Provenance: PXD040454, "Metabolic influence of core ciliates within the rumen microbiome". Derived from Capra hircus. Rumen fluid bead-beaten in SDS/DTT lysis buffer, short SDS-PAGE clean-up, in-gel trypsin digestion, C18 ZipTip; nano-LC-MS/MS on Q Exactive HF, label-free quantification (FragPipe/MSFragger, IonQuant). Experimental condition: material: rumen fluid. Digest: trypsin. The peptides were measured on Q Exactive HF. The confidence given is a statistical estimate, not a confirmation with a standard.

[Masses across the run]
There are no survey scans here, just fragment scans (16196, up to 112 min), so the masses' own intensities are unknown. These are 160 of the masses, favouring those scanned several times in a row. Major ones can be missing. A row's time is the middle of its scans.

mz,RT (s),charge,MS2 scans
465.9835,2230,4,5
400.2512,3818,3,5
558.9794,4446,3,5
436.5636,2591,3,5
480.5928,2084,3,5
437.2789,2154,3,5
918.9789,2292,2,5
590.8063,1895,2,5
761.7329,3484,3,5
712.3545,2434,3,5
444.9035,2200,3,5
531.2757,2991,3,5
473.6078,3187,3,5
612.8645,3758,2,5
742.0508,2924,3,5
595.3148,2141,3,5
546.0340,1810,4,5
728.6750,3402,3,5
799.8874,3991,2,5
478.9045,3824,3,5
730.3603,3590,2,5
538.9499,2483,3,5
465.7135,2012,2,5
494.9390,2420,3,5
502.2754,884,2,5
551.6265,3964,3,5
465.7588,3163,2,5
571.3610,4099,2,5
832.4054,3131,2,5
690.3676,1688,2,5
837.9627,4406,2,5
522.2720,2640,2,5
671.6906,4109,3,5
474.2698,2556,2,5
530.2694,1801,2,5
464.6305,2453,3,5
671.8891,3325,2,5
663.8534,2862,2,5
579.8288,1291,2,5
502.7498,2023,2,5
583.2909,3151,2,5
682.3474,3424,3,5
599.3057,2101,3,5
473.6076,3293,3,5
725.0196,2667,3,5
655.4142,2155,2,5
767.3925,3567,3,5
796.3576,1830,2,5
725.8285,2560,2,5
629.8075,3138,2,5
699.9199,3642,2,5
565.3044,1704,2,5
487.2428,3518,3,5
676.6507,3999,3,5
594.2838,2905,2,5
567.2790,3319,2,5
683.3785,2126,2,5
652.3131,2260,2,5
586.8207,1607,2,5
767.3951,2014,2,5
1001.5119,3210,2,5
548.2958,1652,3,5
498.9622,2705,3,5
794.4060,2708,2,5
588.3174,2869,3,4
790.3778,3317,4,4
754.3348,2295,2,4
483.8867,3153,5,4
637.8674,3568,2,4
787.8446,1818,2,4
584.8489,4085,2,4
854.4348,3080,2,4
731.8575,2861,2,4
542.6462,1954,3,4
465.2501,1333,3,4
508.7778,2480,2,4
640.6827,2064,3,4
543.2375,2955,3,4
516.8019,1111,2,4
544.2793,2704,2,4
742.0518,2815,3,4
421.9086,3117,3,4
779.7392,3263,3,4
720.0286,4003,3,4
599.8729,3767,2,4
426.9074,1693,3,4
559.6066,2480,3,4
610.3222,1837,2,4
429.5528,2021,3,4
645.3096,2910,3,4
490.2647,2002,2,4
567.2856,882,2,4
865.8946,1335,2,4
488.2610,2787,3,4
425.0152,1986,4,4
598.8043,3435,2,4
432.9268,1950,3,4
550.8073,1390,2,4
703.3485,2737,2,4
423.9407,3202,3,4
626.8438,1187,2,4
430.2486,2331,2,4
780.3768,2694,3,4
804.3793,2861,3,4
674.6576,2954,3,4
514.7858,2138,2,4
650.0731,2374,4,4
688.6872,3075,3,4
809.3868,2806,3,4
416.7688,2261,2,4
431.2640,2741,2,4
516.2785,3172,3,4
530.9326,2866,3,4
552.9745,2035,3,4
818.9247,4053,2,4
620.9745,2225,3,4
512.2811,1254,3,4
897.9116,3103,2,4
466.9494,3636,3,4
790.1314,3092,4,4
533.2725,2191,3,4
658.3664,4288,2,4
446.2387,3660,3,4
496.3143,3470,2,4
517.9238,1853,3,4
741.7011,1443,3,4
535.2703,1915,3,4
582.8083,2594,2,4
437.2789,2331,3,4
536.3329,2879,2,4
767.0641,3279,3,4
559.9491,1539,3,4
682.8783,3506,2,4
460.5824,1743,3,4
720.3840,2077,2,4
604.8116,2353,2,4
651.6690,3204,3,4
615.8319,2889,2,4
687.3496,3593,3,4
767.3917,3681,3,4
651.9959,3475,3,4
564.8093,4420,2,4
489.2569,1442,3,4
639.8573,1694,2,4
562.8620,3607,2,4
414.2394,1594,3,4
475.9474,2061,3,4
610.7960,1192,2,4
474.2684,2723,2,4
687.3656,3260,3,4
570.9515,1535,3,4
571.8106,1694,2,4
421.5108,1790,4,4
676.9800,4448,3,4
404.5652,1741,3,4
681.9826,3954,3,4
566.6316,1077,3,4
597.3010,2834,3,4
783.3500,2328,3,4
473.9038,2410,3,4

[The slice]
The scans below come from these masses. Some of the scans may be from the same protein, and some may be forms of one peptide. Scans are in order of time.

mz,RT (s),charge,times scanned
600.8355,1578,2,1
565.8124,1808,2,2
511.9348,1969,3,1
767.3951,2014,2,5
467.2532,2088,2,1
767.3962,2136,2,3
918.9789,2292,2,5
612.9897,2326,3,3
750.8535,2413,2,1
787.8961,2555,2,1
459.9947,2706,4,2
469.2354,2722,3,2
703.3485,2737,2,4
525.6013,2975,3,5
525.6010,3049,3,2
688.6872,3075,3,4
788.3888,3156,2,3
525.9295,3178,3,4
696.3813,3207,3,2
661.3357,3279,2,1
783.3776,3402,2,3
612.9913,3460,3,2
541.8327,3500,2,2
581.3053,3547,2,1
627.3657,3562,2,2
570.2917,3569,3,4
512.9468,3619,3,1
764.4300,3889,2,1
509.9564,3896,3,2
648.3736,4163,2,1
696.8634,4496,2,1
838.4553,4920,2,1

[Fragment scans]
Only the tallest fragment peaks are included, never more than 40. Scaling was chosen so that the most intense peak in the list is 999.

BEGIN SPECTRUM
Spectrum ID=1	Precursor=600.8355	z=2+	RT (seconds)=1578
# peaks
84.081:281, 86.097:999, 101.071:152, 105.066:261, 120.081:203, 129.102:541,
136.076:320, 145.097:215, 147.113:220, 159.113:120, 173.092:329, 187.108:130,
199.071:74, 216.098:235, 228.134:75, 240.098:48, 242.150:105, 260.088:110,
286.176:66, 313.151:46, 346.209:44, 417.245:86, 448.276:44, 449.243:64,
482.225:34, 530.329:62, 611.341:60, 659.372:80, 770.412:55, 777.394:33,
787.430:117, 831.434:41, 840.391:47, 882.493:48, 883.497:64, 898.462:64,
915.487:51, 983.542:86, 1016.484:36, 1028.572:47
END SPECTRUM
ID: unknown

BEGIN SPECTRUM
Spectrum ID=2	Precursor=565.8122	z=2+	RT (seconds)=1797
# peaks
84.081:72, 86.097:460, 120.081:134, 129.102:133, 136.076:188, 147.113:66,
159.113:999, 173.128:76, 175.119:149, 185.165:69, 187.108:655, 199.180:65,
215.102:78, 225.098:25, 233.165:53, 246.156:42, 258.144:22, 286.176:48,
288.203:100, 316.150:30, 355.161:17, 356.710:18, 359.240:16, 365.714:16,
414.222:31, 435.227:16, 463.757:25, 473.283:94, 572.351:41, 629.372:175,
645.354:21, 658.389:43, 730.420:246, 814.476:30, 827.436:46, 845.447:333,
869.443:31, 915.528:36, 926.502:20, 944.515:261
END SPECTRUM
ID: SVVDTGVNLAR 0.99
Protein: Lipid-binding serum glycoprotein N-terminal domain-containing protein (LOC102170799, A0A452FIU2)
Annotated peaks: immonium L/I 86.097 | a2 159.113 | y1 175.119 | b2 187.108 | internal-VD 215.102 | y2 246.156 | internal-TGV 258.144 | b3 286.176 | internal-VDT 316.150 | y7-18^2 356.710 | y3 359.240 | y7^2 365.714 | y8-18^2 414.222 | y9-18^2 463.757 | y4 473.283 | y5 572.351 | y6 629.372 | y7 730.420 | y8-18 827.436 | y8 845.447 | y9-18 926.502 | y9 944.515

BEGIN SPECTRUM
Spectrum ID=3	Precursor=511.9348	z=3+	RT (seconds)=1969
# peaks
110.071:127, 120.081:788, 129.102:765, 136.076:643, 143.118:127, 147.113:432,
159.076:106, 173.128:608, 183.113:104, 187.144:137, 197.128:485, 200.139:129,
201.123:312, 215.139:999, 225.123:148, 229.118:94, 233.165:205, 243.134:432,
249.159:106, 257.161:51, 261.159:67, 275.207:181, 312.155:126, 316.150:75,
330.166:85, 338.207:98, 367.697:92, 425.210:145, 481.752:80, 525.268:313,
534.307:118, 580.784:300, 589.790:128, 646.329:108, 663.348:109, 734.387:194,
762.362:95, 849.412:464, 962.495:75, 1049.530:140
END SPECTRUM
ID: ELLESLDAEC(+57.02)VKK 0.99
Protein: Lipid-binding serum glycoprotein N-terminal domain-containing protein (LOC102170799, A0A452FIU2)
Annotated peaks: y1-18 129.102 | y1 147.113 | internal-SL-28 173.128 | internal-SL-18 183.113 | internal-SL 201.123 | a2 215.139 | b2-18 225.123 | internal-LD 229.118 | b2 243.134 | y2 275.207 | internal-LES-18 312.155 | internal-SLD 316.150 | internal-LES 330.166 | b3-18 338.207 | y6^2 367.697 | y7^2 425.210 | y8^2 481.752 | y9^2 525.268 | y4 534.307 | y10-18^2 580.784 | y10^2 589.790 | y11^2 646.329 | y5 663.348 | y6 734.387 | y7 849.412 | y8 962.495 | y9 1049.530

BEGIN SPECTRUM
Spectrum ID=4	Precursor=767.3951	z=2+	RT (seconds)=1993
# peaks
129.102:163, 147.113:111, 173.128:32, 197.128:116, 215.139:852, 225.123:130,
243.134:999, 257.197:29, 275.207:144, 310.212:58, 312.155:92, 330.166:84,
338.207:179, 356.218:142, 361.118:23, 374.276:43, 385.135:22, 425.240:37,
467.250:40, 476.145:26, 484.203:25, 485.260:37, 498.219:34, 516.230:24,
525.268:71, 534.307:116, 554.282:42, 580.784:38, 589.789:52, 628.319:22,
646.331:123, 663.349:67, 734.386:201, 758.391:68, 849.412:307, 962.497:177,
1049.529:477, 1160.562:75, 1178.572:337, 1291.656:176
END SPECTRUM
Same neutral mass as scan 3, in a different charge state and at about the same time. The peaks in common include that scan's y5, y6, y7, y8, y9, y9^2, y10^2 and y11^2.
ID: ELLESLDAEC(+57.02)VKK 0.99
Protein: Lipid-binding serum glycoprotein N-terminal domain-containing protein (LOC102170799, A0A452FIU2)
Annotated peaks: y1-18 129.102 | y1 147.113 | a2 215.139 | b2-18 225.123 | b2 243.134 | y2-18 257.197 | y2 275.207 | internal-LES-18 312.155 | internal-LES 330.166 | b3-18 338.207 | b3 356.218 | internal-AEC(+57.02) 361.118 | y3 374.276 | b4-18 467.250 | internal-DAEC(+57.02) 476.145 | b4 485.260 | y9^2 525.268 | y4 534.307 | b5-18 554.282 | y10-18^2 580.784 | y10^2 589.789 | y11^2 646.331 | y5 663.349 | y6 734.386 | precursor-18^2 758.391 | y7 849.412 | y8 962.497 | y9 1049.529 | y10-18 1160.562 | y10 1178.572 | y11 1291.656

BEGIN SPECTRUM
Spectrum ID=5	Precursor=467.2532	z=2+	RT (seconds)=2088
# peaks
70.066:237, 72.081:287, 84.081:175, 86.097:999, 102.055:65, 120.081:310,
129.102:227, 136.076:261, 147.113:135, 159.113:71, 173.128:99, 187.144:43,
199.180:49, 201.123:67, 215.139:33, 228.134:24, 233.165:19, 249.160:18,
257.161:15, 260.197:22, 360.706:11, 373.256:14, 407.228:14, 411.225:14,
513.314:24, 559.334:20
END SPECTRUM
ID: not identified

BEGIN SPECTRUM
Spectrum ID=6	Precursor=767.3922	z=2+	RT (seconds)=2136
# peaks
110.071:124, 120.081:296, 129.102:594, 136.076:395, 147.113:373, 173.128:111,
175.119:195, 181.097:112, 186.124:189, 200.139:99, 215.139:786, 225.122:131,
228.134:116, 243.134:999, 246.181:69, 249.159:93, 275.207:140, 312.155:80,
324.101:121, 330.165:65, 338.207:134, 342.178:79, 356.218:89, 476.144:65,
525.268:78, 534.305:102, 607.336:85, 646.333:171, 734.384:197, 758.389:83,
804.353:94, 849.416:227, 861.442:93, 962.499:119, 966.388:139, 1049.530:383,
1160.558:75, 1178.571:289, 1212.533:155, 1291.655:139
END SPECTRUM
The same precursor as scan 4, but 2 min later. Recurring here: scan 4's y6, y7, y8, y9, y9^2, y10, y11 and y11^2.
ID: ELLESLDAEC(+57.02)VKK 0.90
Protein: Lipid-binding serum glycoprotein N-terminal domain-containing protein (LOC102170799, A0A452FIU2)
Annotated peaks: y1-18 129.102 | y1 147.113 | a2 215.139 | b2-18 225.122 | b2 243.134 | y2 275.207 | internal-LES-18 312.155 | internal-LES 330.165 | b3-18 338.207 | b3 356.218 | internal-DAEC(+57.02) 476.144 | y9^2 525.268 | y4 534.305 | y11^2 646.333 | y6 734.384 | precursor-18^2 758.389 | y7 849.416 | y8 962.499 | y9 1049.530 | y10-18 1160.558 | y10 1178.571 | y11 1291.655

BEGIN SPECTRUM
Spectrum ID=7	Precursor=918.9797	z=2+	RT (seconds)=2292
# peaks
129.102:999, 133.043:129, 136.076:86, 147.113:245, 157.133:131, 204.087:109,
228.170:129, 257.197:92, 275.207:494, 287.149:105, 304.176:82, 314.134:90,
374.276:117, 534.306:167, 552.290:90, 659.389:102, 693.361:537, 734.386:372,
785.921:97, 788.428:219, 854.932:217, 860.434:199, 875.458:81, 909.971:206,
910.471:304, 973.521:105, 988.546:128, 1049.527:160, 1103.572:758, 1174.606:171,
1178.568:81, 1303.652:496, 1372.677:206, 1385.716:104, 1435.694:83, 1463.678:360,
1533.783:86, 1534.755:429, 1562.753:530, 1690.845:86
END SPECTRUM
Compared with scan 3, this peptide measures about 303.16 Da heavier. Shared peaks include scan 3's y1, y2, y4, y6 and y9.
ID: FRELLESLDAEC(+57.02)VKK 0.99
Protein: Lipid-binding serum glycoprotein N-terminal domain-containing protein (LOC102170799, A0A452FIU2)
Annotated peaks: y1-18 129.102 | immonium C(cam) 133.043 | y1 147.113 | internal-VK 228.170 | y2-18 257.197 | y2 275.207 | b2-17 287.149 | b2 304.176 | y3 374.276 | y4 534.306 | b9^2 552.290 | b5 659.389 | y6 734.386 | b6 788.428 | b7 875.458 | precursor-18^2 909.971 | precursor-17^2 910.471 | b8 988.546 | y9 1049.527 | b9 1103.572 | b10 1174.606 | y10 1178.568 | b11 1303.652 | a12 1435.694 | b12 1463.678 | y13 1533.783 | a13 1534.755 | b13 1562.753 | b14 1690.845

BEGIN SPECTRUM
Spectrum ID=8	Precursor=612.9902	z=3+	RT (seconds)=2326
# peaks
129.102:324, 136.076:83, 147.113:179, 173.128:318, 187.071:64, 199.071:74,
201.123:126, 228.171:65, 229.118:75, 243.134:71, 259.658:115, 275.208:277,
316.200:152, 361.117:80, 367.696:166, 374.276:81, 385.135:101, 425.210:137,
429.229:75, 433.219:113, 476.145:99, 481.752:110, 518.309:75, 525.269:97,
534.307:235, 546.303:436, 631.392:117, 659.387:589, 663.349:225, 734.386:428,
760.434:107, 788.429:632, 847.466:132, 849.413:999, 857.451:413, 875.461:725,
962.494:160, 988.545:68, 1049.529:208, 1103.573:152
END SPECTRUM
Same neutral mass as scan 7, in a different charge state. Recurring here: scan 7's b8, b9, y1, y2, y3, y4, y6 and y9.
ID: FRELLESLDAEC(+57.02)VKK 0.99
Protein: Lipid-binding serum glycoprotein N-terminal domain-containing protein (LOC102170799, A0A452FIU2)
Annotated peaks: y1-18 129.102 | y1 147.113 | internal-SL-28 173.128 | internal-DA 187.071 | internal-SL 201.123 | internal-VK 228.171 | internal-LD 229.118 | internal-EL 243.134 | y2 275.208 | internal-AEC(+57.02) 361.117 | y6^2 367.696 | y3 374.276 | y7^2 425.210 | b7-18^2 429.229 | b3 433.219 | internal-DAEC(+57.02) 476.145 | y8^2 481.752 | a4 518.309 | y9^2 525.269 | y4 534.307 | b4 546.303 | a5 631.392 | b5 659.387 | y5 663.349 | y6 734.386 | a6 760.434 | b6 788.429 | a7 847.466 | y7 849.413 | b7-18 857.451 | b7 875.461 | y8 962.494 | b8 988.545 | y9 1049.529 | b9 1103.573

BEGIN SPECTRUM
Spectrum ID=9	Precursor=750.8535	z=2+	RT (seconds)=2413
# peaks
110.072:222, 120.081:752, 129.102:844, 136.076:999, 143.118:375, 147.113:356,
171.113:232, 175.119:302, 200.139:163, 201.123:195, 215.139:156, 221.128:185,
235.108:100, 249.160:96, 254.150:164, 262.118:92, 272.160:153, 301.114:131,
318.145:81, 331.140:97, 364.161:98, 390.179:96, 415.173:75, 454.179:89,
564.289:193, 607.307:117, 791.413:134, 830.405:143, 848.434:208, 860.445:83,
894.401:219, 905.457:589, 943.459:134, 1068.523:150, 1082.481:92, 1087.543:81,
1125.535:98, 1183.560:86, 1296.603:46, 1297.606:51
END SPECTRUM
ID: GFGGGGYGGGGLGGAGFR 0.99
Protein: Keratin 77 (KRT77, A0A452ELA7) (or a close relative)
Annotated peaks: immonium F 120.081 | immonium Y 136.076 | internal-GL-28 143.118 | internal-GL 171.113 | y1 175.119 | b3 262.118 | b6-18 415.173 | y6 564.289 | y9 791.413 | y10 848.434 | y11 905.457 | y12 1068.523 | y13 1125.535 | y16 1296.603 | y16 M+1 1297.606

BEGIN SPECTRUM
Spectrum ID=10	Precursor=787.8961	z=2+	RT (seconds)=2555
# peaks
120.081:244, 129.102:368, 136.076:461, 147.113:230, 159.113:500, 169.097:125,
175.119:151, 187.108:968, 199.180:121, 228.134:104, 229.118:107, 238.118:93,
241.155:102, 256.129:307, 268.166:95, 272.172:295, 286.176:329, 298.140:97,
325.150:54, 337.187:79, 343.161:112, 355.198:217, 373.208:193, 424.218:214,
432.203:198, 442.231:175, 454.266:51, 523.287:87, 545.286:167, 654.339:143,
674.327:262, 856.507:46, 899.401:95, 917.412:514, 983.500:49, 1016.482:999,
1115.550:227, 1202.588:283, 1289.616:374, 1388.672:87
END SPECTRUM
ID: SVVSSVVQDELC(+57.02)PR 0.99
Protein: Lipid-binding serum glycoprotein N-terminal domain-containing protein (LOC102170799, A0A452FIU2)
Annotated peaks: a2 159.113 | b2-18 169.097 | y1 175.119 | b2 187.108 | internal-VQ 228.134 | b3-18 268.166 | y2 272.172 | b3 286.176 | internal-VQD 343.161 | b4-18 355.198 | b4 373.208 | y3 432.203 | b5-18 442.231 | y4 545.286 | y5 674.327 | y7-18 899.401 | y7 917.412 | y8 1016.482 | y9 1115.550 | y10 1202.588 | y11 1289.616 | y12 1388.672

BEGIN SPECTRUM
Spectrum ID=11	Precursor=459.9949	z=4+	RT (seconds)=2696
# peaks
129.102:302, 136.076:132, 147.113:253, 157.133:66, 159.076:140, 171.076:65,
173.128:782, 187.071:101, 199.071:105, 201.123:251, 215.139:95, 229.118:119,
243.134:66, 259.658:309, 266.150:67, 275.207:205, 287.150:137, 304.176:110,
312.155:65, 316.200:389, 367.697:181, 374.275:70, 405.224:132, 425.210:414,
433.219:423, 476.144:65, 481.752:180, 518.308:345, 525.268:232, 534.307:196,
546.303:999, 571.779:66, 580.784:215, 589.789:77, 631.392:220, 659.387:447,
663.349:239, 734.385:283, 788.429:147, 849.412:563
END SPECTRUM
Same neutral mass as scan 8, in a different charge state, but 6 min later. Shared peaks include that scan's y4, y5, y6, y6^2, y7, y7^2, y8^2 and y9^2.
ID: FRELLESLDAEC(+57.02)VKK 0.99
Protein: Lipid-binding serum glycoprotein N-terminal domain-containing protein (LOC102170799, A0A452FIU2)
Annotated peaks: y1-18 129.102 | y1 147.113 | internal-DA-28 159.076 | internal-SL-28 173.128 | internal-DA 187.071 | internal-SL 201.123 | internal-EL-28 215.139 | internal-LD 229.118 | internal-EL 243.134 | y2 275.207 | b2-17 287.150 | b2 304.176 | y6^2 367.697 | y3 374.275 | a3 405.224 | y7^2 425.210 | b3 433.219 | internal-DAEC(+57.02) 476.144 | y8^2 481.752 | a4 518.308 | y9^2 525.268 | y4 534.307 | b4 546.303 | y10-18^2 580.784 | y10^2 589.789 | a5 631.392 | b5 659.387 | y5 663.349 | y6 734.385 | b6 788.429 | y7 849.412

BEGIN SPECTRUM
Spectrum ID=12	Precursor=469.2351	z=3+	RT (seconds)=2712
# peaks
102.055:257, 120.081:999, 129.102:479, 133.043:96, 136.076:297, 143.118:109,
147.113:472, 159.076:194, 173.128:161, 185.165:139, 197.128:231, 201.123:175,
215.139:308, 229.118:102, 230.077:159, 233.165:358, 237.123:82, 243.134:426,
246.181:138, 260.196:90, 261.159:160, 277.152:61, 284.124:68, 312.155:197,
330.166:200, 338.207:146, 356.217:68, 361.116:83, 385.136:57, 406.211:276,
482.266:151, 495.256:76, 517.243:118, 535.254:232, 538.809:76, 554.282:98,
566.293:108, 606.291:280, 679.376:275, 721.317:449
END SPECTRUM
Relative to scan 6, the neutral mass is about 128.09 Da lighter. Recurring here: that scan's b2, b3 and y1. Shifted by that mass: that scan's y4 to 406.211 (y3 here), y6 to 606.291 (y5 here), y7 to 721.317 (y6 here).
ID: ELLESLDAEC(+57.02)VK 0.99
Protein: Lipid-binding serum glycoprotein N-terminal domain-containing protein (LOC102170799, A0A452FIU2)
Annotated peaks: a1 102.055 | y1-18 129.102 | immonium C(cam) 133.043 | y1 147.113 | a2 215.139 | b2 243.134 | y2 246.181 | internal-LES-18 312.155 | internal-LES 330.166 | b3-18 338.207 | b3 356.217 | internal-AEC(+57.02) 361.116 | y3 406.211 | y4-18 517.243 | y4 535.254 | b5-18 554.282 | y5 606.291 | y6 721.317

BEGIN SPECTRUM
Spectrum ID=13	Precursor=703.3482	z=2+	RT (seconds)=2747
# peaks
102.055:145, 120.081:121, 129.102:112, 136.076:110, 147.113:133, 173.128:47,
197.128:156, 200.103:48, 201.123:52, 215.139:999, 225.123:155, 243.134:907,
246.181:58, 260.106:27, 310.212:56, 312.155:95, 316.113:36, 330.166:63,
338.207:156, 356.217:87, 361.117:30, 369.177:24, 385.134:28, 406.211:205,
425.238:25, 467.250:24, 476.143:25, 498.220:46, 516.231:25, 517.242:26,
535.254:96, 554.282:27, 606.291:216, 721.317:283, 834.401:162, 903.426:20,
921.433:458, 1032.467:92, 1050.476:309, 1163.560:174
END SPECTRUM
The same neutral mass as scan 12, in a different charge state. Shared peaks include that scan's b2, b3, y1, y2, y3, y4, y5 and y6.
ID: ELLESLDAEC(+57.02)VK 0.99
Protein: Lipid-binding serum glycoprotein N-terminal domain-containing protein (LOC102170799, A0A452FIU2)
Annotated peaks: a1 102.055 | y1-18 129.102 | y1 147.113 | internal-SL-28 173.128 | internal-SL 201.123 | a2 215.139 | b2-18 225.123 | b2 243.134 | y2 246.181 | internal-C(+57.02)V 260.106 | internal-LES-18 312.155 | internal-DAE 316.113 | internal-LES 330.166 | b3-18 338.207 | b3 356.217 | internal-AEC(+57.02) 361.117 | y3 406.211 | b4-18 467.250 | internal-DAEC(+57.02) 476.143 | y4-18 517.242 | y4 535.254 | b5-18 554.282 | y5 606.291 | y6 721.317 | y7 834.401 | y8-18 903.426 | y8 921.433 | y9-18 1032.467 | y9 1050.476 | y10 1163.560

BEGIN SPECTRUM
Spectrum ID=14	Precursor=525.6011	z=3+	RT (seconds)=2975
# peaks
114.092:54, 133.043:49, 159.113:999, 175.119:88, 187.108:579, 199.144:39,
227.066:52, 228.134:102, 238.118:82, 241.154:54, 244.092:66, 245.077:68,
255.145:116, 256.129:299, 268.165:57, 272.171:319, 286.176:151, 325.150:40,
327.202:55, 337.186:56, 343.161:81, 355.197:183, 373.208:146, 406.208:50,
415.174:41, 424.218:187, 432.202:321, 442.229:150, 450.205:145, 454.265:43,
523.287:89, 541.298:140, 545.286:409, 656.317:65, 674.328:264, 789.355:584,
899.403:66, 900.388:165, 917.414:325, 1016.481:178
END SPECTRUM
Same neutral mass as scan 10, at another charge, but 7 min later. Shared peaks include that scan's b4, y1, y2, y3, y4, y5, y7 and y8.
ID: SVVSSVVQDELC(+57.02)PR 0.99
Protein: Lipid-binding serum glycoprotein N-terminal domain-containing protein (LOC102170799, A0A452FIU2)
Annotated peaks: immonium C(cam) 133.043 | a2 159.113 | y1 175.119 | b2 187.108 | internal-VV 199.144 | internal-DE-18 227.066 | internal-VQ 228.134 | internal-QD 244.092 | internal-DE 245.077 | y2-17 255.145 | b3-18 268.165 | y2 272.171 | b3 286.176 | internal-VVQ 327.202 | internal-VQD 343.161 | b4-18 355.197 | b4 373.208 | y3-17 415.174 | y3 432.202 | b5-18 442.229 | y7-18^2 450.205 | b6-18 541.298 | y4 545.286 | y5-18 656.317 | y5 674.328 | y6 789.355 | y7-18 899.403 | y7-17 900.388 | y7 917.414 | y8 1016.481

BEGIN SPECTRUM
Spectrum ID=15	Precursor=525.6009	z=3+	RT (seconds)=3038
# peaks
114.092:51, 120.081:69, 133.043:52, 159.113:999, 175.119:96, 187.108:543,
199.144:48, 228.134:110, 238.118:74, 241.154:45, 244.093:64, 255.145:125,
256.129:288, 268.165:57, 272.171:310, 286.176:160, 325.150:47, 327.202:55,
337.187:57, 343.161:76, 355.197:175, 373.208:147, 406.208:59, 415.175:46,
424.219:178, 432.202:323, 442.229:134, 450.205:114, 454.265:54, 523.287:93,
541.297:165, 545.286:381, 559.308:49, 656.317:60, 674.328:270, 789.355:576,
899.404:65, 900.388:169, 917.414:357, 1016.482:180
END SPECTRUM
The same precursor as scan 14. Shared peaks include scan 14's y1, y2, y3, y4, y5, y6, y7 and y8.
ID: SVVSSVVQDELC(+57.02)PR 0.99
Protein: Lipid-binding serum glycoprotein N-terminal domain-containing protein (LOC102170799, A0A452FIU2)
Annotated peaks: immonium C(cam) 133.043 | a2 159.113 | y1 175.119 | b2 187.108 | internal-VV 199.144 | internal-VQ 228.134 | internal-QD 244.093 | y2-17 255.145 | b3-18 268.165 | y2 272.171 | b3 286.176 | internal-VVQ 327.202 | internal-VQD 343.161 | b4-18 355.197 | b4 373.208 | y3-17 415.175 | y3 432.202 | b5-18 442.229 | y7-18^2 450.205 | b6-18 541.297 | y4 545.286 | b6 559.308 | y5-18 656.317 | y5 674.328 | y6 789.355 | y7-18 899.404 | y7-17 900.388 | y7 917.414 | y8 1016.482

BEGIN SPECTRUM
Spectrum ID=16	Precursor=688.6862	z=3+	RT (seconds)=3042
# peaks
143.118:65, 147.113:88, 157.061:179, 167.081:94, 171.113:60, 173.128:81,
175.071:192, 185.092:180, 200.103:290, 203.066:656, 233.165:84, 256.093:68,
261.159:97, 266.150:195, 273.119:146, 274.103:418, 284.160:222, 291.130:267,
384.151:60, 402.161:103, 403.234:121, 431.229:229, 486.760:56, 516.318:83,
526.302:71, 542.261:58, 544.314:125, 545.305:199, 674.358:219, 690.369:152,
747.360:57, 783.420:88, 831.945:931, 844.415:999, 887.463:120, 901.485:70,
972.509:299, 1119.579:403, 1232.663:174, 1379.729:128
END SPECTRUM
ID: SDAQPSVFLFKPSDEQLR 0.99
Protein: Ig-like domain-containing protein (A0A8C2NQS3)
Annotated peaks: internal-PS-18 167.081 | a2 175.071 | internal-PS 185.092 | internal-AQ 200.103 | b2 203.066 | internal-FL-28 233.165 | b3-18 256.093 | internal-FL 261.159 | internal-PSV-18 266.150 | b3 274.103 | internal-PSV 284.160 | b4-18 384.151 | b4 402.161 | internal-PSVF 431.229 | y8^2 486.760 | internal-PSVFL 544.314 | y4 545.305 | y11^2 690.369 | y6 747.360 | y13^2 783.420 | y14^2 831.945 | y7 844.415 | y15-17^2 887.463 | y8 972.509 | y9 1119.579 | y10 1232.663 | y11 1379.729

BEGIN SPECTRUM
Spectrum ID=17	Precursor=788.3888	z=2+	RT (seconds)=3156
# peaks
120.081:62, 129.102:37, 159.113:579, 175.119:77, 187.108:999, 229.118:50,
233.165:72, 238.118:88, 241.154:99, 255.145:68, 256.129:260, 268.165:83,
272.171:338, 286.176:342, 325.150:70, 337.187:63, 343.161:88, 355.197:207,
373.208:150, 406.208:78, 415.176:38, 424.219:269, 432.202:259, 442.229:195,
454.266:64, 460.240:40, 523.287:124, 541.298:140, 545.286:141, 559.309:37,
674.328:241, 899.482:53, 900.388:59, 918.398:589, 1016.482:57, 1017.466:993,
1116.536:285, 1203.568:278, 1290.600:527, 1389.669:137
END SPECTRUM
Against scan 14, the neutral mass is about 0.98 Da heavier. Shared peaks include scan 14's b2, b3, b4, y1, y2, y3, y4 and y5. Moved by the same mass: that scan's y7 to 918.398, y8 to 1017.466.
ID: SVVSSVVQ(+0.98)DELC(+57.02)PR 0.98
Protein: Lipid-binding serum glycoprotein N-terminal domain-containing protein (LOC102170799, A0A452FIU2)
Annotated peaks: a2 159.113 | y1 175.119 | b2 187.108 | internal-VQ(+0.98) 229.118 | y2-17 255.145 | b3-18 268.165 | y2 272.171 | b3 286.176 | b4-18 355.197 | b4 373.208 | y3-17 415.176 | y3 432.202 | b5-18 442.229 | b5 460.240 | b6-18 541.298 | y4 545.286 | b6 559.309 | y5 674.328 | y7-18 900.388 | y7 918.398 | y8 1017.466 | y9 1116.536 | y10 1203.568 | y11 1290.600 | y12 1389.669

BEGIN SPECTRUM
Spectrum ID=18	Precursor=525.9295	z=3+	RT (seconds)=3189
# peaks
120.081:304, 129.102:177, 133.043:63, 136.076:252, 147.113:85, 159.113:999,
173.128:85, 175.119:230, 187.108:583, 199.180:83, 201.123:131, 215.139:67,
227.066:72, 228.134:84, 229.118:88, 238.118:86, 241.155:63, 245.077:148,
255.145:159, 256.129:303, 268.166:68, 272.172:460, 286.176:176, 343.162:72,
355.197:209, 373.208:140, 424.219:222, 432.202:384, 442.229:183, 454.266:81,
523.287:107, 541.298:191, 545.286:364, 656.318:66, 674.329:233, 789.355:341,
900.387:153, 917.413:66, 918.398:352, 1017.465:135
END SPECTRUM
The same neutral mass as scan 17, at another charge. The peaks in common include scan 17's b4, y1, y2, y3, y4, y5, y7 and y8.
ID: SVVSSVVQ(+0.98)DELC(+57.02)PR 0.98
Protein: Lipid-binding serum glycoprotein N-terminal domain-containing protein (LOC102170799, A0A452FIU2)
Annotated peaks: immonium C(cam) 133.043 | a2 159.113 | y1 175.119 | b2 187.108 | internal-VQ(+0.98)-28 201.123 | internal-VQ(+0.98) 229.118 | internal-Q(+0.98)D 245.077 | y2-17 255.145 | b3-18 268.166 | y2 272.172 | b3 286.176 | b4-18 355.197 | b4 373.208 | y3 432.202 | b5-18 442.229 | b6-18 541.298 | y4 545.286 | y5-18 656.318 | y5 674.329 | y6 789.355 | y7-18 900.387 | y7 918.398 | y8 1017.465

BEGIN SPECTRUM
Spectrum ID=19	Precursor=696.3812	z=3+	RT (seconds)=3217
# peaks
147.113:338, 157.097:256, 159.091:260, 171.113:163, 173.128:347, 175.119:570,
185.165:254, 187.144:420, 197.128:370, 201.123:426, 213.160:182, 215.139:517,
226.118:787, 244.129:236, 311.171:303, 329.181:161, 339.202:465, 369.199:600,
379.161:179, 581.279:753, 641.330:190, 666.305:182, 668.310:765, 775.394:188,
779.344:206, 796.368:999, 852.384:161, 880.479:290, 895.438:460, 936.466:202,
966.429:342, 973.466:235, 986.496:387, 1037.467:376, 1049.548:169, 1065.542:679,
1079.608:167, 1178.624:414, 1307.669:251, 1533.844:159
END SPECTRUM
ID: ITNPQLLELGLVQSPDGHR 0.99
Protein: BPI fold-containing family A member 1 (A0A8C2QW09)
Annotated peaks: internal-LG 171.113 | y1 175.119 | internal-LV-28 185.165 | a2 187.144 | b2-18 197.128 | internal-LV 213.160 | b2 215.139 | internal-PQ 226.118 | b3-18 311.171 | b3 329.181 | internal-PQL 339.202 | y3 369.199 | y5 581.279 | y6 668.310 | y7-17 779.344 | y7 796.368 | y8 895.438 | y10 1065.542 | b10 1079.608 | y11 1178.624 | y12 1307.669 | y14 1533.844

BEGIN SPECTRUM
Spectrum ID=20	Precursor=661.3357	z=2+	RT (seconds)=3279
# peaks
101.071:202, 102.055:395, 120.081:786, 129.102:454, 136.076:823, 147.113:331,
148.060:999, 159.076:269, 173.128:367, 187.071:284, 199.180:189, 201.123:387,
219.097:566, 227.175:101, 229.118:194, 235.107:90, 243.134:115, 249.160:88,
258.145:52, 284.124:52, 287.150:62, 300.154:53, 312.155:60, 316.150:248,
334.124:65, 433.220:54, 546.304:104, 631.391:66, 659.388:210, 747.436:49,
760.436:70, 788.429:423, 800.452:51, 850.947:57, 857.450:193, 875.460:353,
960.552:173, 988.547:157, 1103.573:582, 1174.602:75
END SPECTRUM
Against scan 7, the neutral mass is about 515.29 Da lighter. The peaks in common include that scan's b5, b6, b7, b8, b9 and b10. Shifted by that mass: scan 7's y6 to 219.097 (y2 here).
ID: FRELLESLDAE 0.99
Protein: Lipid-binding serum glycoprotein N-terminal domain-containing protein (LOC102170799, A0A452FIU2)
Annotated peaks: immonium E 102.055 | immonium F 120.081 | y1 148.060 | internal-DA-28 159.076 | internal-SL-28 173.128 | internal-DA 187.071 | internal-LL-28 199.180 | internal-SL 201.123 | y2 219.097 | internal-LL 227.175 | internal-LD 229.118 | internal-EL 243.134 | b2-17 287.150 | internal-LDA 300.154 | internal-SLD 316.150 | y3 334.124 | b3 433.220 | b4 546.304 | a5 631.391 | b5 659.388 | a6 760.436 | b6 788.429 | b7-18 857.450 | b7 875.460 | a8 960.552 | b8 988.547 | b9 1103.573 | b10 1174.602

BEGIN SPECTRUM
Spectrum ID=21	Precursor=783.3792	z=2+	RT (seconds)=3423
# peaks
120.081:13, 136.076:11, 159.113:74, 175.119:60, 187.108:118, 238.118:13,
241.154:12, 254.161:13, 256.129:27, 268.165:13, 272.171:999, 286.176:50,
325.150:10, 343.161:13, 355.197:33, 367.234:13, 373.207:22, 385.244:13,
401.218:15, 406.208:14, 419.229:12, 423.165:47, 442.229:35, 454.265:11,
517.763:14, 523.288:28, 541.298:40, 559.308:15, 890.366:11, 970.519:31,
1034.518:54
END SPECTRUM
Relative to scan 10, this peptide measures about 9.03 Da lighter. Shared peaks include that scan's b2, b3, b4, y1 and y2. Shifted by that mass: scan 10's y3 to 423.165.
ID: SVVSSVVQDELC(+47.98)PR 0.90
Protein: Lipid-binding serum glycoprotein N-terminal domain-containing protein (LOC102170799, A0A452FIU2)
Annotated peaks: a2 159.113 | y1 175.119 | b2 187.108 | y2-18 254.161 | b3-18 268.165 | y2 272.171 | b3 286.176 | internal-VQD 343.161 | b4-18 355.197 | b4 373.207 | y3 423.165 | b5-18 442.229 | b6-18 541.298 | b6 559.308 | y7-18 890.366

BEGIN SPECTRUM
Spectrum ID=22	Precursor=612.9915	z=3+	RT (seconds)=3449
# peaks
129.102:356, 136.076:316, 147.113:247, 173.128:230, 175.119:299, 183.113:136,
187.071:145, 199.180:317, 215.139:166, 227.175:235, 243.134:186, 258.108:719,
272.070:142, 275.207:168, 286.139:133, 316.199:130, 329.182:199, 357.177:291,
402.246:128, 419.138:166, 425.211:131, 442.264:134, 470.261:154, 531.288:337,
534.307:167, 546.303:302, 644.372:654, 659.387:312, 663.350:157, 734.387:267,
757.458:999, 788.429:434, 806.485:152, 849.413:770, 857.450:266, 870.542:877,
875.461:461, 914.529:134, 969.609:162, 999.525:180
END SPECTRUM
Same neutral mass as scan 11, at another charge, but 13 min later. Recurring here: scan 11's b6, y1, y2, y4, y5, y6, y7 and y7^2.
ID: FRELLESLDAEC(+57.02)VKK 0.99
Protein: Lipid-binding serum glycoprotein N-terminal domain-containing protein (LOC102170799, A0A452FIU2)
Annotated peaks: y1-18 129.102 | y1 147.113 | y2 275.207 | y7^2 425.211 | y4 534.307 | b4 546.303 | b5 659.387 | y5 663.350 | y6 734.387 | b6 788.429 | y7 849.413 | b7-18 857.450 | b7 875.461

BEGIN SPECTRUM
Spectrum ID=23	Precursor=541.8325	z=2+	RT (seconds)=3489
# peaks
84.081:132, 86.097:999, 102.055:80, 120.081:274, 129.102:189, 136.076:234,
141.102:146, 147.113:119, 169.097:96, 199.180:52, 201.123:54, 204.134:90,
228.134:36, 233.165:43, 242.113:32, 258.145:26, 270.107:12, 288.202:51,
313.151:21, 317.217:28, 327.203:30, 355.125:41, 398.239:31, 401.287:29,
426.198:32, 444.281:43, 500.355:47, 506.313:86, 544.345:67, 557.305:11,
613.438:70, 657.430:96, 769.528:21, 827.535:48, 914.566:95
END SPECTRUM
ID: APSGLLGGLLGK 0.99
Protein: BPI fold-containing family A member 1 (A0A8C2QW09)
Annotated peaks: immonium K-17 84.081 | immonium L/I 86.097 | y1-18 129.102 | a2 141.102 | y1 147.113 | b2 169.097 | y2 204.134 | a3 228.134 | internal-PSG 242.113 | internal-SGL 258.145 | b4 313.151 | y3 317.217 | y11^2 506.313 | y6 544.345 | y7 657.430 | y9 827.535 | y10 914.566

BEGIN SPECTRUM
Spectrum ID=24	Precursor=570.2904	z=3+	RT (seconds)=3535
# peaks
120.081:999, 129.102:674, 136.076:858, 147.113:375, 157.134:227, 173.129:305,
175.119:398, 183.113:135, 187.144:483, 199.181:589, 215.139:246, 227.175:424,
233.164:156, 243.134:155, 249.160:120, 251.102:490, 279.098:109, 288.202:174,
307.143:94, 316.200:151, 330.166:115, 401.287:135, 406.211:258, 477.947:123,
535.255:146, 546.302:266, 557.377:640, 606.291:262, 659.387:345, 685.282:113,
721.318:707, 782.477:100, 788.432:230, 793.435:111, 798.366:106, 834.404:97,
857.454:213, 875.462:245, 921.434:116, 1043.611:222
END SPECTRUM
Relative to scan 7, this peptide measures about 128.10 Da lighter. Recurring here: that scan's b5, b6, b7 and y1. Shifted by that mass: scan 7's y4 to 406.211 (y3 here), y6 to 606.291 (y5 here), y9 to 921.434 (y8 here).
ID: FRELLESLDAEC(+57.02)VK 0.99
Protein: Lipid-binding serum glycoprotein N-terminal domain-containing protein (LOC102170799, A0A452FIU2)
Annotated peaks: immonium F 120.081 | y1-18 129.102 | y1 147.113 | internal-LES 330.166 | y3 406.211 | y4 535.255 | b4 546.302 | y5 606.291 | b5 659.387 | y6 721.318 | b6 788.432 | y7 834.404 | b7-18 857.454 | b7 875.462 | y8 921.434

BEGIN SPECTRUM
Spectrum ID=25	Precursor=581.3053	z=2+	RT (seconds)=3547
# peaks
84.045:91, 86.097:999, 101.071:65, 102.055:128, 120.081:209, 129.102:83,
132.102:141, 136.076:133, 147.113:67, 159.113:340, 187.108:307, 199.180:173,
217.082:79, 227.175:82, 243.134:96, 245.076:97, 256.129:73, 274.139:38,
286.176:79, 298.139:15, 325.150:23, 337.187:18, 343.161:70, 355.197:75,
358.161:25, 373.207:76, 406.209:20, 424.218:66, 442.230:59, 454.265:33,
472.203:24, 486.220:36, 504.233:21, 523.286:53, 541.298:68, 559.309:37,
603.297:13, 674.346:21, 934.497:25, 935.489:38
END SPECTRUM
Against scan 10, this peptide measures about 413.18 Da lighter. Recurring here: scan 10's b2, b3 and b4. Moved by the same mass: scan 10's y4 to 132.102 (y1 here), y7 to 504.233 (y4 here), y8 to 603.297 (y5 here).
ID: SVVSSVVQDEL 0.99
Protein: Lipid-binding serum glycoprotein N-terminal domain-containing protein (LOC102170799, A0A452FIU2)
Annotated peaks: immonium E-18 84.045 | immonium L/I 86.097 | immonium Q 101.071 | immonium E 102.055 | y1 132.102 | a2 159.113 | b2 187.108 | internal-DE-28 217.082 | y2-18 243.134 | internal-DE 245.076 | internal-VSS-18 256.129 | internal-VSS 274.139 | b3 286.176 | internal-VQD 343.161 | b4-18 355.197 | y3-18 358.161 | b4 373.207 | b5-18 442.230 | internal-VQDE 472.203 | y4-18 486.220 | y4 504.233 | b6-18 541.298 | b6 559.309 | y5 603.297

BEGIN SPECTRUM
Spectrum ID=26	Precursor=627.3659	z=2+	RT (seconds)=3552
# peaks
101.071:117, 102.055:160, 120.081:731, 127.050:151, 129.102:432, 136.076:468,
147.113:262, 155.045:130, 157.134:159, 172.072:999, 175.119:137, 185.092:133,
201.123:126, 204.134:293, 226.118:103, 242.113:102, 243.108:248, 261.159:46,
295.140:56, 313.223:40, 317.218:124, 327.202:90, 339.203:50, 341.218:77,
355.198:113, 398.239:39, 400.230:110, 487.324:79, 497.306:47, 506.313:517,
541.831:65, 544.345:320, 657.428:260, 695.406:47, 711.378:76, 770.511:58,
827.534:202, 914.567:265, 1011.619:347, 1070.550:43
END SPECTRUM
Relative to scan 23, this peptide measures about 171.07 Da heavier. Shared peaks include that scan's y1, y2, y3, y6, y7, y9, y10 and y11^2.
ID: GNAPSGLLGGLLGK 0.99
Protein: BPI fold-containing family A member 1 (A0A8C2QW09)
Annotated peaks: y1-18 129.102 | y1 147.113 | b2-17 155.045 | b2 172.072 | internal-PS 185.092 | y2 204.134 | internal-PSG 242.113 | b3 243.108 | y3 317.218 | internal-GLLG 341.218 | internal-PSGL 355.198 | y5 487.324 | y11-18^2 497.306 | y11^2 506.313 | y12^2 541.831 | y6 544.345 | y7 657.428 | y8 770.511 | y9 827.534 | y10 914.567 | y11 1011.619

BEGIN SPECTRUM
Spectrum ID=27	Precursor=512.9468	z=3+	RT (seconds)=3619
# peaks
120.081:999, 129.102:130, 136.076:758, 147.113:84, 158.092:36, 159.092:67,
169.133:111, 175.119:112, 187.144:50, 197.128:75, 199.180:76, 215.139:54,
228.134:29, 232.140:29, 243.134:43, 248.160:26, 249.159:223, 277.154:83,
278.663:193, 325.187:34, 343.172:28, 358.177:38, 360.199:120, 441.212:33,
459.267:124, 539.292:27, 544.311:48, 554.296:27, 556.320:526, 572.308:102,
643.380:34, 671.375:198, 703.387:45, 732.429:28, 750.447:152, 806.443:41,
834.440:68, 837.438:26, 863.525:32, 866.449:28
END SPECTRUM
ID: PPYTIVYFPVQGR 0.99
Protein: Glutathione S-transferase (LOC100861197, A0A452EJW7)
Annotated peaks: immonium F 120.081 | immonium Y 136.076 | y1-17 158.092 | internal-PV-28 169.133 | y1 175.119 | internal-TI-28 187.144 | internal-PV 197.128 | internal-TI 215.139 | internal-VQ 228.134 | y2 232.140 | y5^2 278.663 | internal-PVQ 325.187 | y3-17 343.172 | b3 358.177 | y3 360.199 | b4-18 441.212 | y4 459.267 | y5-17 539.292 | a5 544.311 | b5-18 554.296 | y5 556.320 | b5 572.308 | a6 643.380 | b6 671.375 | y6 703.387 | a7 806.443 | b7 834.440 | y7 866.449

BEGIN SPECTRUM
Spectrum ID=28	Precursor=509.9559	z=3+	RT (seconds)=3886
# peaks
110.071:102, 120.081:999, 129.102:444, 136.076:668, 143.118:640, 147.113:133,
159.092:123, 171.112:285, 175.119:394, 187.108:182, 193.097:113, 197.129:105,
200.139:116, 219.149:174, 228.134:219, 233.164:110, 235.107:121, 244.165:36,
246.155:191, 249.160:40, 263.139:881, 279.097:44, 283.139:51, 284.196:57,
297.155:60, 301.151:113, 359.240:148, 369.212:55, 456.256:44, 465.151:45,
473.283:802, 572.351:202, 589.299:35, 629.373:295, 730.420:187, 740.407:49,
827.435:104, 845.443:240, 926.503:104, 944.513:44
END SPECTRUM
Compared with scan 2, the neutral mass is about 397.24 Da heavier. Shared peaks include scan 2's y2, y3, y4, y5, y6, y7, y8 and y9.
ID: GLLNSVVDTGVNLAR 0.99
Protein: Lipid-binding serum glycoprotein N-terminal domain-containing protein (LOC102170799, A0A452FIU2)
Annotated peaks: a2 143.118 | b2 171.112 | y1 175.119 | internal-SV 187.108 | internal-LN-28 200.139 | internal-LN 228.134 | y2 246.155 | internal-NSV-18 283.139 | b3 284.196 | internal-NSV 301.151 | y3 359.240 | y4-17 456.256 | y4 473.283 | y5 572.351 | y6 629.373 | y7 730.420 | y8-18 827.435 | y8 845.443 | y9-18 926.503 | y9 944.513

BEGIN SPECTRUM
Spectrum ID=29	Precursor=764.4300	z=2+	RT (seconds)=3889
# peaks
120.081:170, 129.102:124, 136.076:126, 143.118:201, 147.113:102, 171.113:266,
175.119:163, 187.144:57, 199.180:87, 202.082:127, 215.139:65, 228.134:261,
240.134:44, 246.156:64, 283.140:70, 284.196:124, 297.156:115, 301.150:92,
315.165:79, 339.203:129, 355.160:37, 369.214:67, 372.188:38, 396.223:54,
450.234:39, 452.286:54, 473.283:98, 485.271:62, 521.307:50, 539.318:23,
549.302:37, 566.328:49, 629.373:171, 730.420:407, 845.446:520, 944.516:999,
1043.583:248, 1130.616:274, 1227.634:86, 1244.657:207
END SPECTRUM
Same neutral mass as scan 28, in a different charge state and at about the same time. The peaks in common include scan 28's b3, y1, y2, y4, y6, y7, y8 and y9.
ID: GLLNSVVDTGVNLAR 0.99
Protein: Lipid-binding serum glycoprotein N-terminal domain-containing protein (LOC102170799, A0A452FIU2)
Annotated peaks: a2 143.118 | b2 171.113 | y1 175.119 | internal-NS 202.082 | internal-LN 228.134 | y2 246.156 | internal-NSV-18 283.140 | b3 284.196 | internal-LNS-18 297.156 | internal-NSV 301.150 | internal-LNS 315.165 | internal-TGVN 372.188 | y4 473.283 | b5 485.271 | b6-18 566.328 | y6 629.373 | y7 730.420 | y8 845.446 | y9 944.516 | y10 1043.583 | y11 1130.616 | y12-17 1227.634 | y12 1244.657

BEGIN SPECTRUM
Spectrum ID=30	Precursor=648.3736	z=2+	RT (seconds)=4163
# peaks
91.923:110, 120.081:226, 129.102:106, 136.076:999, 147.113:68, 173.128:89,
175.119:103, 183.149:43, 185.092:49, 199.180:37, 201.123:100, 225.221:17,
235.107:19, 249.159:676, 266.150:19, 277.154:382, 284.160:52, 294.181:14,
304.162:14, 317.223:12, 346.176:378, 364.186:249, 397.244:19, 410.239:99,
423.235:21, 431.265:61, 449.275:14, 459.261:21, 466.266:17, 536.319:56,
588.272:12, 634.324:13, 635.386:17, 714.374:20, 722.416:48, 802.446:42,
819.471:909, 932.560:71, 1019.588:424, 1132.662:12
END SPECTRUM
ID: YLSLPSVIFTR 0.99
Protein: UDP-glucuronosyltransferase (A0A8C2S3C1)
Annotated peaks: immonium F 120.081 | immonium Y 136.076 | internal-LS-28 173.128 | y1 175.119 | internal-PS 185.092 | internal-LS 201.123 | a2 249.159 | internal-PSV-18 266.150 | b2 277.154 | internal-PSV 284.160 | b3-18 346.176 | b3 364.186 | internal-LPSV 397.244 | y7^2 410.239 | y3 423.235 | b4-18 459.261 | y4 536.319 | y5 635.386 | y6 722.416 | y7-17 802.446 | y7 819.471 | y8 932.560 | y9 1019.588 | y10 1132.662

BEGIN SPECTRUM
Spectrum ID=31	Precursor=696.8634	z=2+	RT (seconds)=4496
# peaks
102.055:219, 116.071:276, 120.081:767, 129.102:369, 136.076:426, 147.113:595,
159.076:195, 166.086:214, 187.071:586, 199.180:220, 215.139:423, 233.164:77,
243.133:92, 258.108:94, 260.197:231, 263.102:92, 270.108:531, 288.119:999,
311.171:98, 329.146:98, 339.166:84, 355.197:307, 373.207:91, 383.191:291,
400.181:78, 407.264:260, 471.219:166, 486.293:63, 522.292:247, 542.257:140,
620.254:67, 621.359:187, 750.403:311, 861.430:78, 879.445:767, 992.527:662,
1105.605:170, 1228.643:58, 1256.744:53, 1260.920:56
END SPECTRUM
ID: ADTLLEEVDFLK 0.90
Protein: Keratin 77 (KRT77, A0A452ELA7) (or a close relative)
Annotated peaks: immonium E 102.055 | immonium F 120.081 | y1-18 129.102 | y1 147.113 | a2 159.076 | b2 187.071 | internal-TL 215.139 | internal-LE 243.133 | y2 260.197 | internal-DF 263.102 | b3-18 270.108 | b3 288.119 | b4-18 383.191 | y3 407.264 | y4 522.292 | y5 621.359 | y6 750.403 | y7-18 861.430 | y7 879.445 | y8 992.527 | y9 1105.605

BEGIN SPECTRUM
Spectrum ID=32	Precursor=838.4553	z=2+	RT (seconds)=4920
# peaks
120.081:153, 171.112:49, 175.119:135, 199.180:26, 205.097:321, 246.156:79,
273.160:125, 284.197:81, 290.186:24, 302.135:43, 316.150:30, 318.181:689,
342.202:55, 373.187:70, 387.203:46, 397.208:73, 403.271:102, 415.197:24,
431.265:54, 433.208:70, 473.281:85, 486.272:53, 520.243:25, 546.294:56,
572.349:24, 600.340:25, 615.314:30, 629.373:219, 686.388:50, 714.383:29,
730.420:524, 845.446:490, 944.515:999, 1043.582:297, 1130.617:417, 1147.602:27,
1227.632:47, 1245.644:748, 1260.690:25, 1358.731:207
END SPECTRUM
Compared with scan 28, this peptide measures about 148.05 Da heavier. Recurring here: that scan's y1, y2, y4, y5, y6, y7, y8 and y9.
ID: FGLLN(+0.98)SVVDTGVNLAR 0.99
Protein: Lipid-binding serum glycoprotein N-terminal domain-containing protein (LOC102170799, A0A452FIU2)
Annotated peaks: immonium F 120.081 | internal-GL 171.112 | y1 175.119 | b2 205.097 | y2 246.156 | internal-GLL 284.197 | a3 290.186 | internal-N(+0.98)SV 302.135 | internal-LN(+0.98)S 316.150 | b3 318.181 | internal-LLN(+0.98) 342.202 | a4 403.271 | b4 431.265 | y4 473.281 | b5 546.294 | y5 572.349 | b6-18 615.314 | y6 629.373 | b7-18 714.383 | y7 730.420 | y8 845.446 | y9 944.515 | y10 1043.582 | y11 1130.617 | y12-18 1227.632 | y12 1245.644 | y13 1358.731

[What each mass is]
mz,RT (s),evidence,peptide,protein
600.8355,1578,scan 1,no label,-
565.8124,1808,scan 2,SVVDTGVNLAR,Lipid-binding serum glycoprotein N-terminal domain-containing protein (A0A452FIU2)
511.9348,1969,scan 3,ELLESLDAEC(+57.02)VKK,Lipid-binding serum glycoprotein N-terminal domain-containing protein (A0A452FIU2)
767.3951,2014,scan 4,ELLESLDAEC(+57.02)VKK,Lipid-binding serum glycoprotein N-terminal domain-containing protein (A0A452FIU2)
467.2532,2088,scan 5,no label,-
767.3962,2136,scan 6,ELLESLDAEC(+57.02)VKK,Lipid-binding serum glycoprotein N-terminal domain-containing protein (A0A452FIU2)
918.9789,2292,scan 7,FRELLESLDAEC(+57.02)VKK,Lipid-binding serum glycoprotein N-terminal domain-containing protein (A0A452FIU2)
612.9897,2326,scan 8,FRELLESLDAEC(+57.02)VKK,Lipid-binding serum glycoprotein N-terminal domain-containing protein (A0A452FIU2)
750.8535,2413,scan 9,GFGGGGYGGGGLGGAGFR,KRT77 (or a close relative)
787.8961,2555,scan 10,SVVSSVVQDELC(+57.02)PR,Lipid-binding serum glycoprotein N-terminal domain-containing protein (A0A452FIU2)
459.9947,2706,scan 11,FRELLESLDAEC(+57.02)VKK,Lipid-binding serum glycoprotein N-terminal domain-containing protein (A0A452FIU2)
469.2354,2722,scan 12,ELLESLDAEC(+57.02)VK,Lipid-binding serum glycoprotein N-terminal domain-containing protein (A0A452FIU2)
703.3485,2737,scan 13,ELLESLDAEC(+57.02)VK,Lipid-binding serum glycoprotein N-terminal domain-containing protein (A0A452FIU2)
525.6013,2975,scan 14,SVVSSVVQDELC(+57.02)PR,Lipid-binding serum glycoprotein N-terminal domain-containing protein (A0A452FIU2)
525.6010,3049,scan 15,SVVSSVVQDELC(+57.02)PR,Lipid-binding serum glycoprotein N-terminal domain-containing protein (A0A452FIU2)
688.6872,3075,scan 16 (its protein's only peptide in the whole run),SDAQPSVFLFKPSDEQLR,Ig-like domain-containing protein (A0A8C2NQS3) (rests on one peptide)
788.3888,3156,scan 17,SVVSSVVQ(+0.98)DELC(+57.02)PR,Lipid-binding serum glycoprotein N-terminal domain-containing protein (A0A452FIU2)
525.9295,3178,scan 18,SVVSSVVQ(+0.98)DELC(+57.02)PR,Lipid-binding serum glycoprotein N-terminal domain-containing protein (A0A452FIU2)
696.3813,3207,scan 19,ITNPQLLELGLVQSPDGHR,BPI fold-containing family A member 1 (A0A8C2QW09)
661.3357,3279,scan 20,FRELLESLDAE,Lipid-binding serum glycoprotein N-terminal domain-containing protein (A0A452FIU2)
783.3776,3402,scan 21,SVVSSVVQDELC(+47.98)PR,Lipid-binding serum glycoprotein N-terminal domain-containing protein (A0A452FIU2)
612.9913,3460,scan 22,FRELLESLDAEC(+57.02)VKK,Lipid-binding serum glycoprotein N-terminal domain-containing protein (A0A452FIU2)
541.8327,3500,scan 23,APSGLLGGLLGK,BPI fold-containing family A member 1 (A0A8C2QW09)
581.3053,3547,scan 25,SVVSSVVQDEL,Lipid-binding serum glycoprotein N-terminal domain-containing protein (A0A452FIU2)
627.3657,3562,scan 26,GNAPSGLLGGLLGK,BPI fold-containing family A member 1 (A0A8C2QW09)
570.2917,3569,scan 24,FRELLESLDAEC(+57.02)VK,Lipid-binding serum glycoprotein N-terminal domain-containing protein (A0A452FIU2)
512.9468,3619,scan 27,PPYTIVYFPVQGR,Glutathione S-transferase (A0A452EJW7)
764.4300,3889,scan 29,GLLNSVVDTGVNLAR,Lipid-binding serum glycoprotein N-terminal domain-containing protein (A0A452FIU2)
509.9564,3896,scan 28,GLLNSVVDTGVNLAR,Lipid-binding serum glycoprotein N-terminal domain-containing protein (A0A452FIU2)
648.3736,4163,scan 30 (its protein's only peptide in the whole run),YLSLPSVIFTR,UDP-glucuronosyltransferase (A0A8C2S3C1) (rests on one peptide)
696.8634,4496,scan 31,ADTLLEEVDFLK,KRT77 (or a close relative)
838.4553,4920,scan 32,FGLLN(+0.98)SVVDTGVNLAR,Lipid-binding serum glycoprotein N-terminal domain-containing protein (A0A452FIU2)

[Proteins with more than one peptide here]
- Scans 2, 3, 4, 6, 7, 8, 10, 11, 12, 13, 14, 15, 17, 18, 20, 21, 22, 24, 25, 28, 29 and 32: 10 peptides of Lipid-binding serum glycoprotein N-terminal domain-containing protein (LOC102170799, A0A452FIU2). These scans cover residues 184-228 of its 274 residues.
- Scans 9 and 31: 2 peptides of Keratin 77 (KRT77, A0A452ELA7). These scans cover residues 108-125 and 296-307 of its 602 residues.
- Scans 19, 23 and 26: 3 peptides of BPI fold-containing family A member 1 (A0A8C2QW09). These scans cover residues 81-94 and 110-128 of its 255 residues.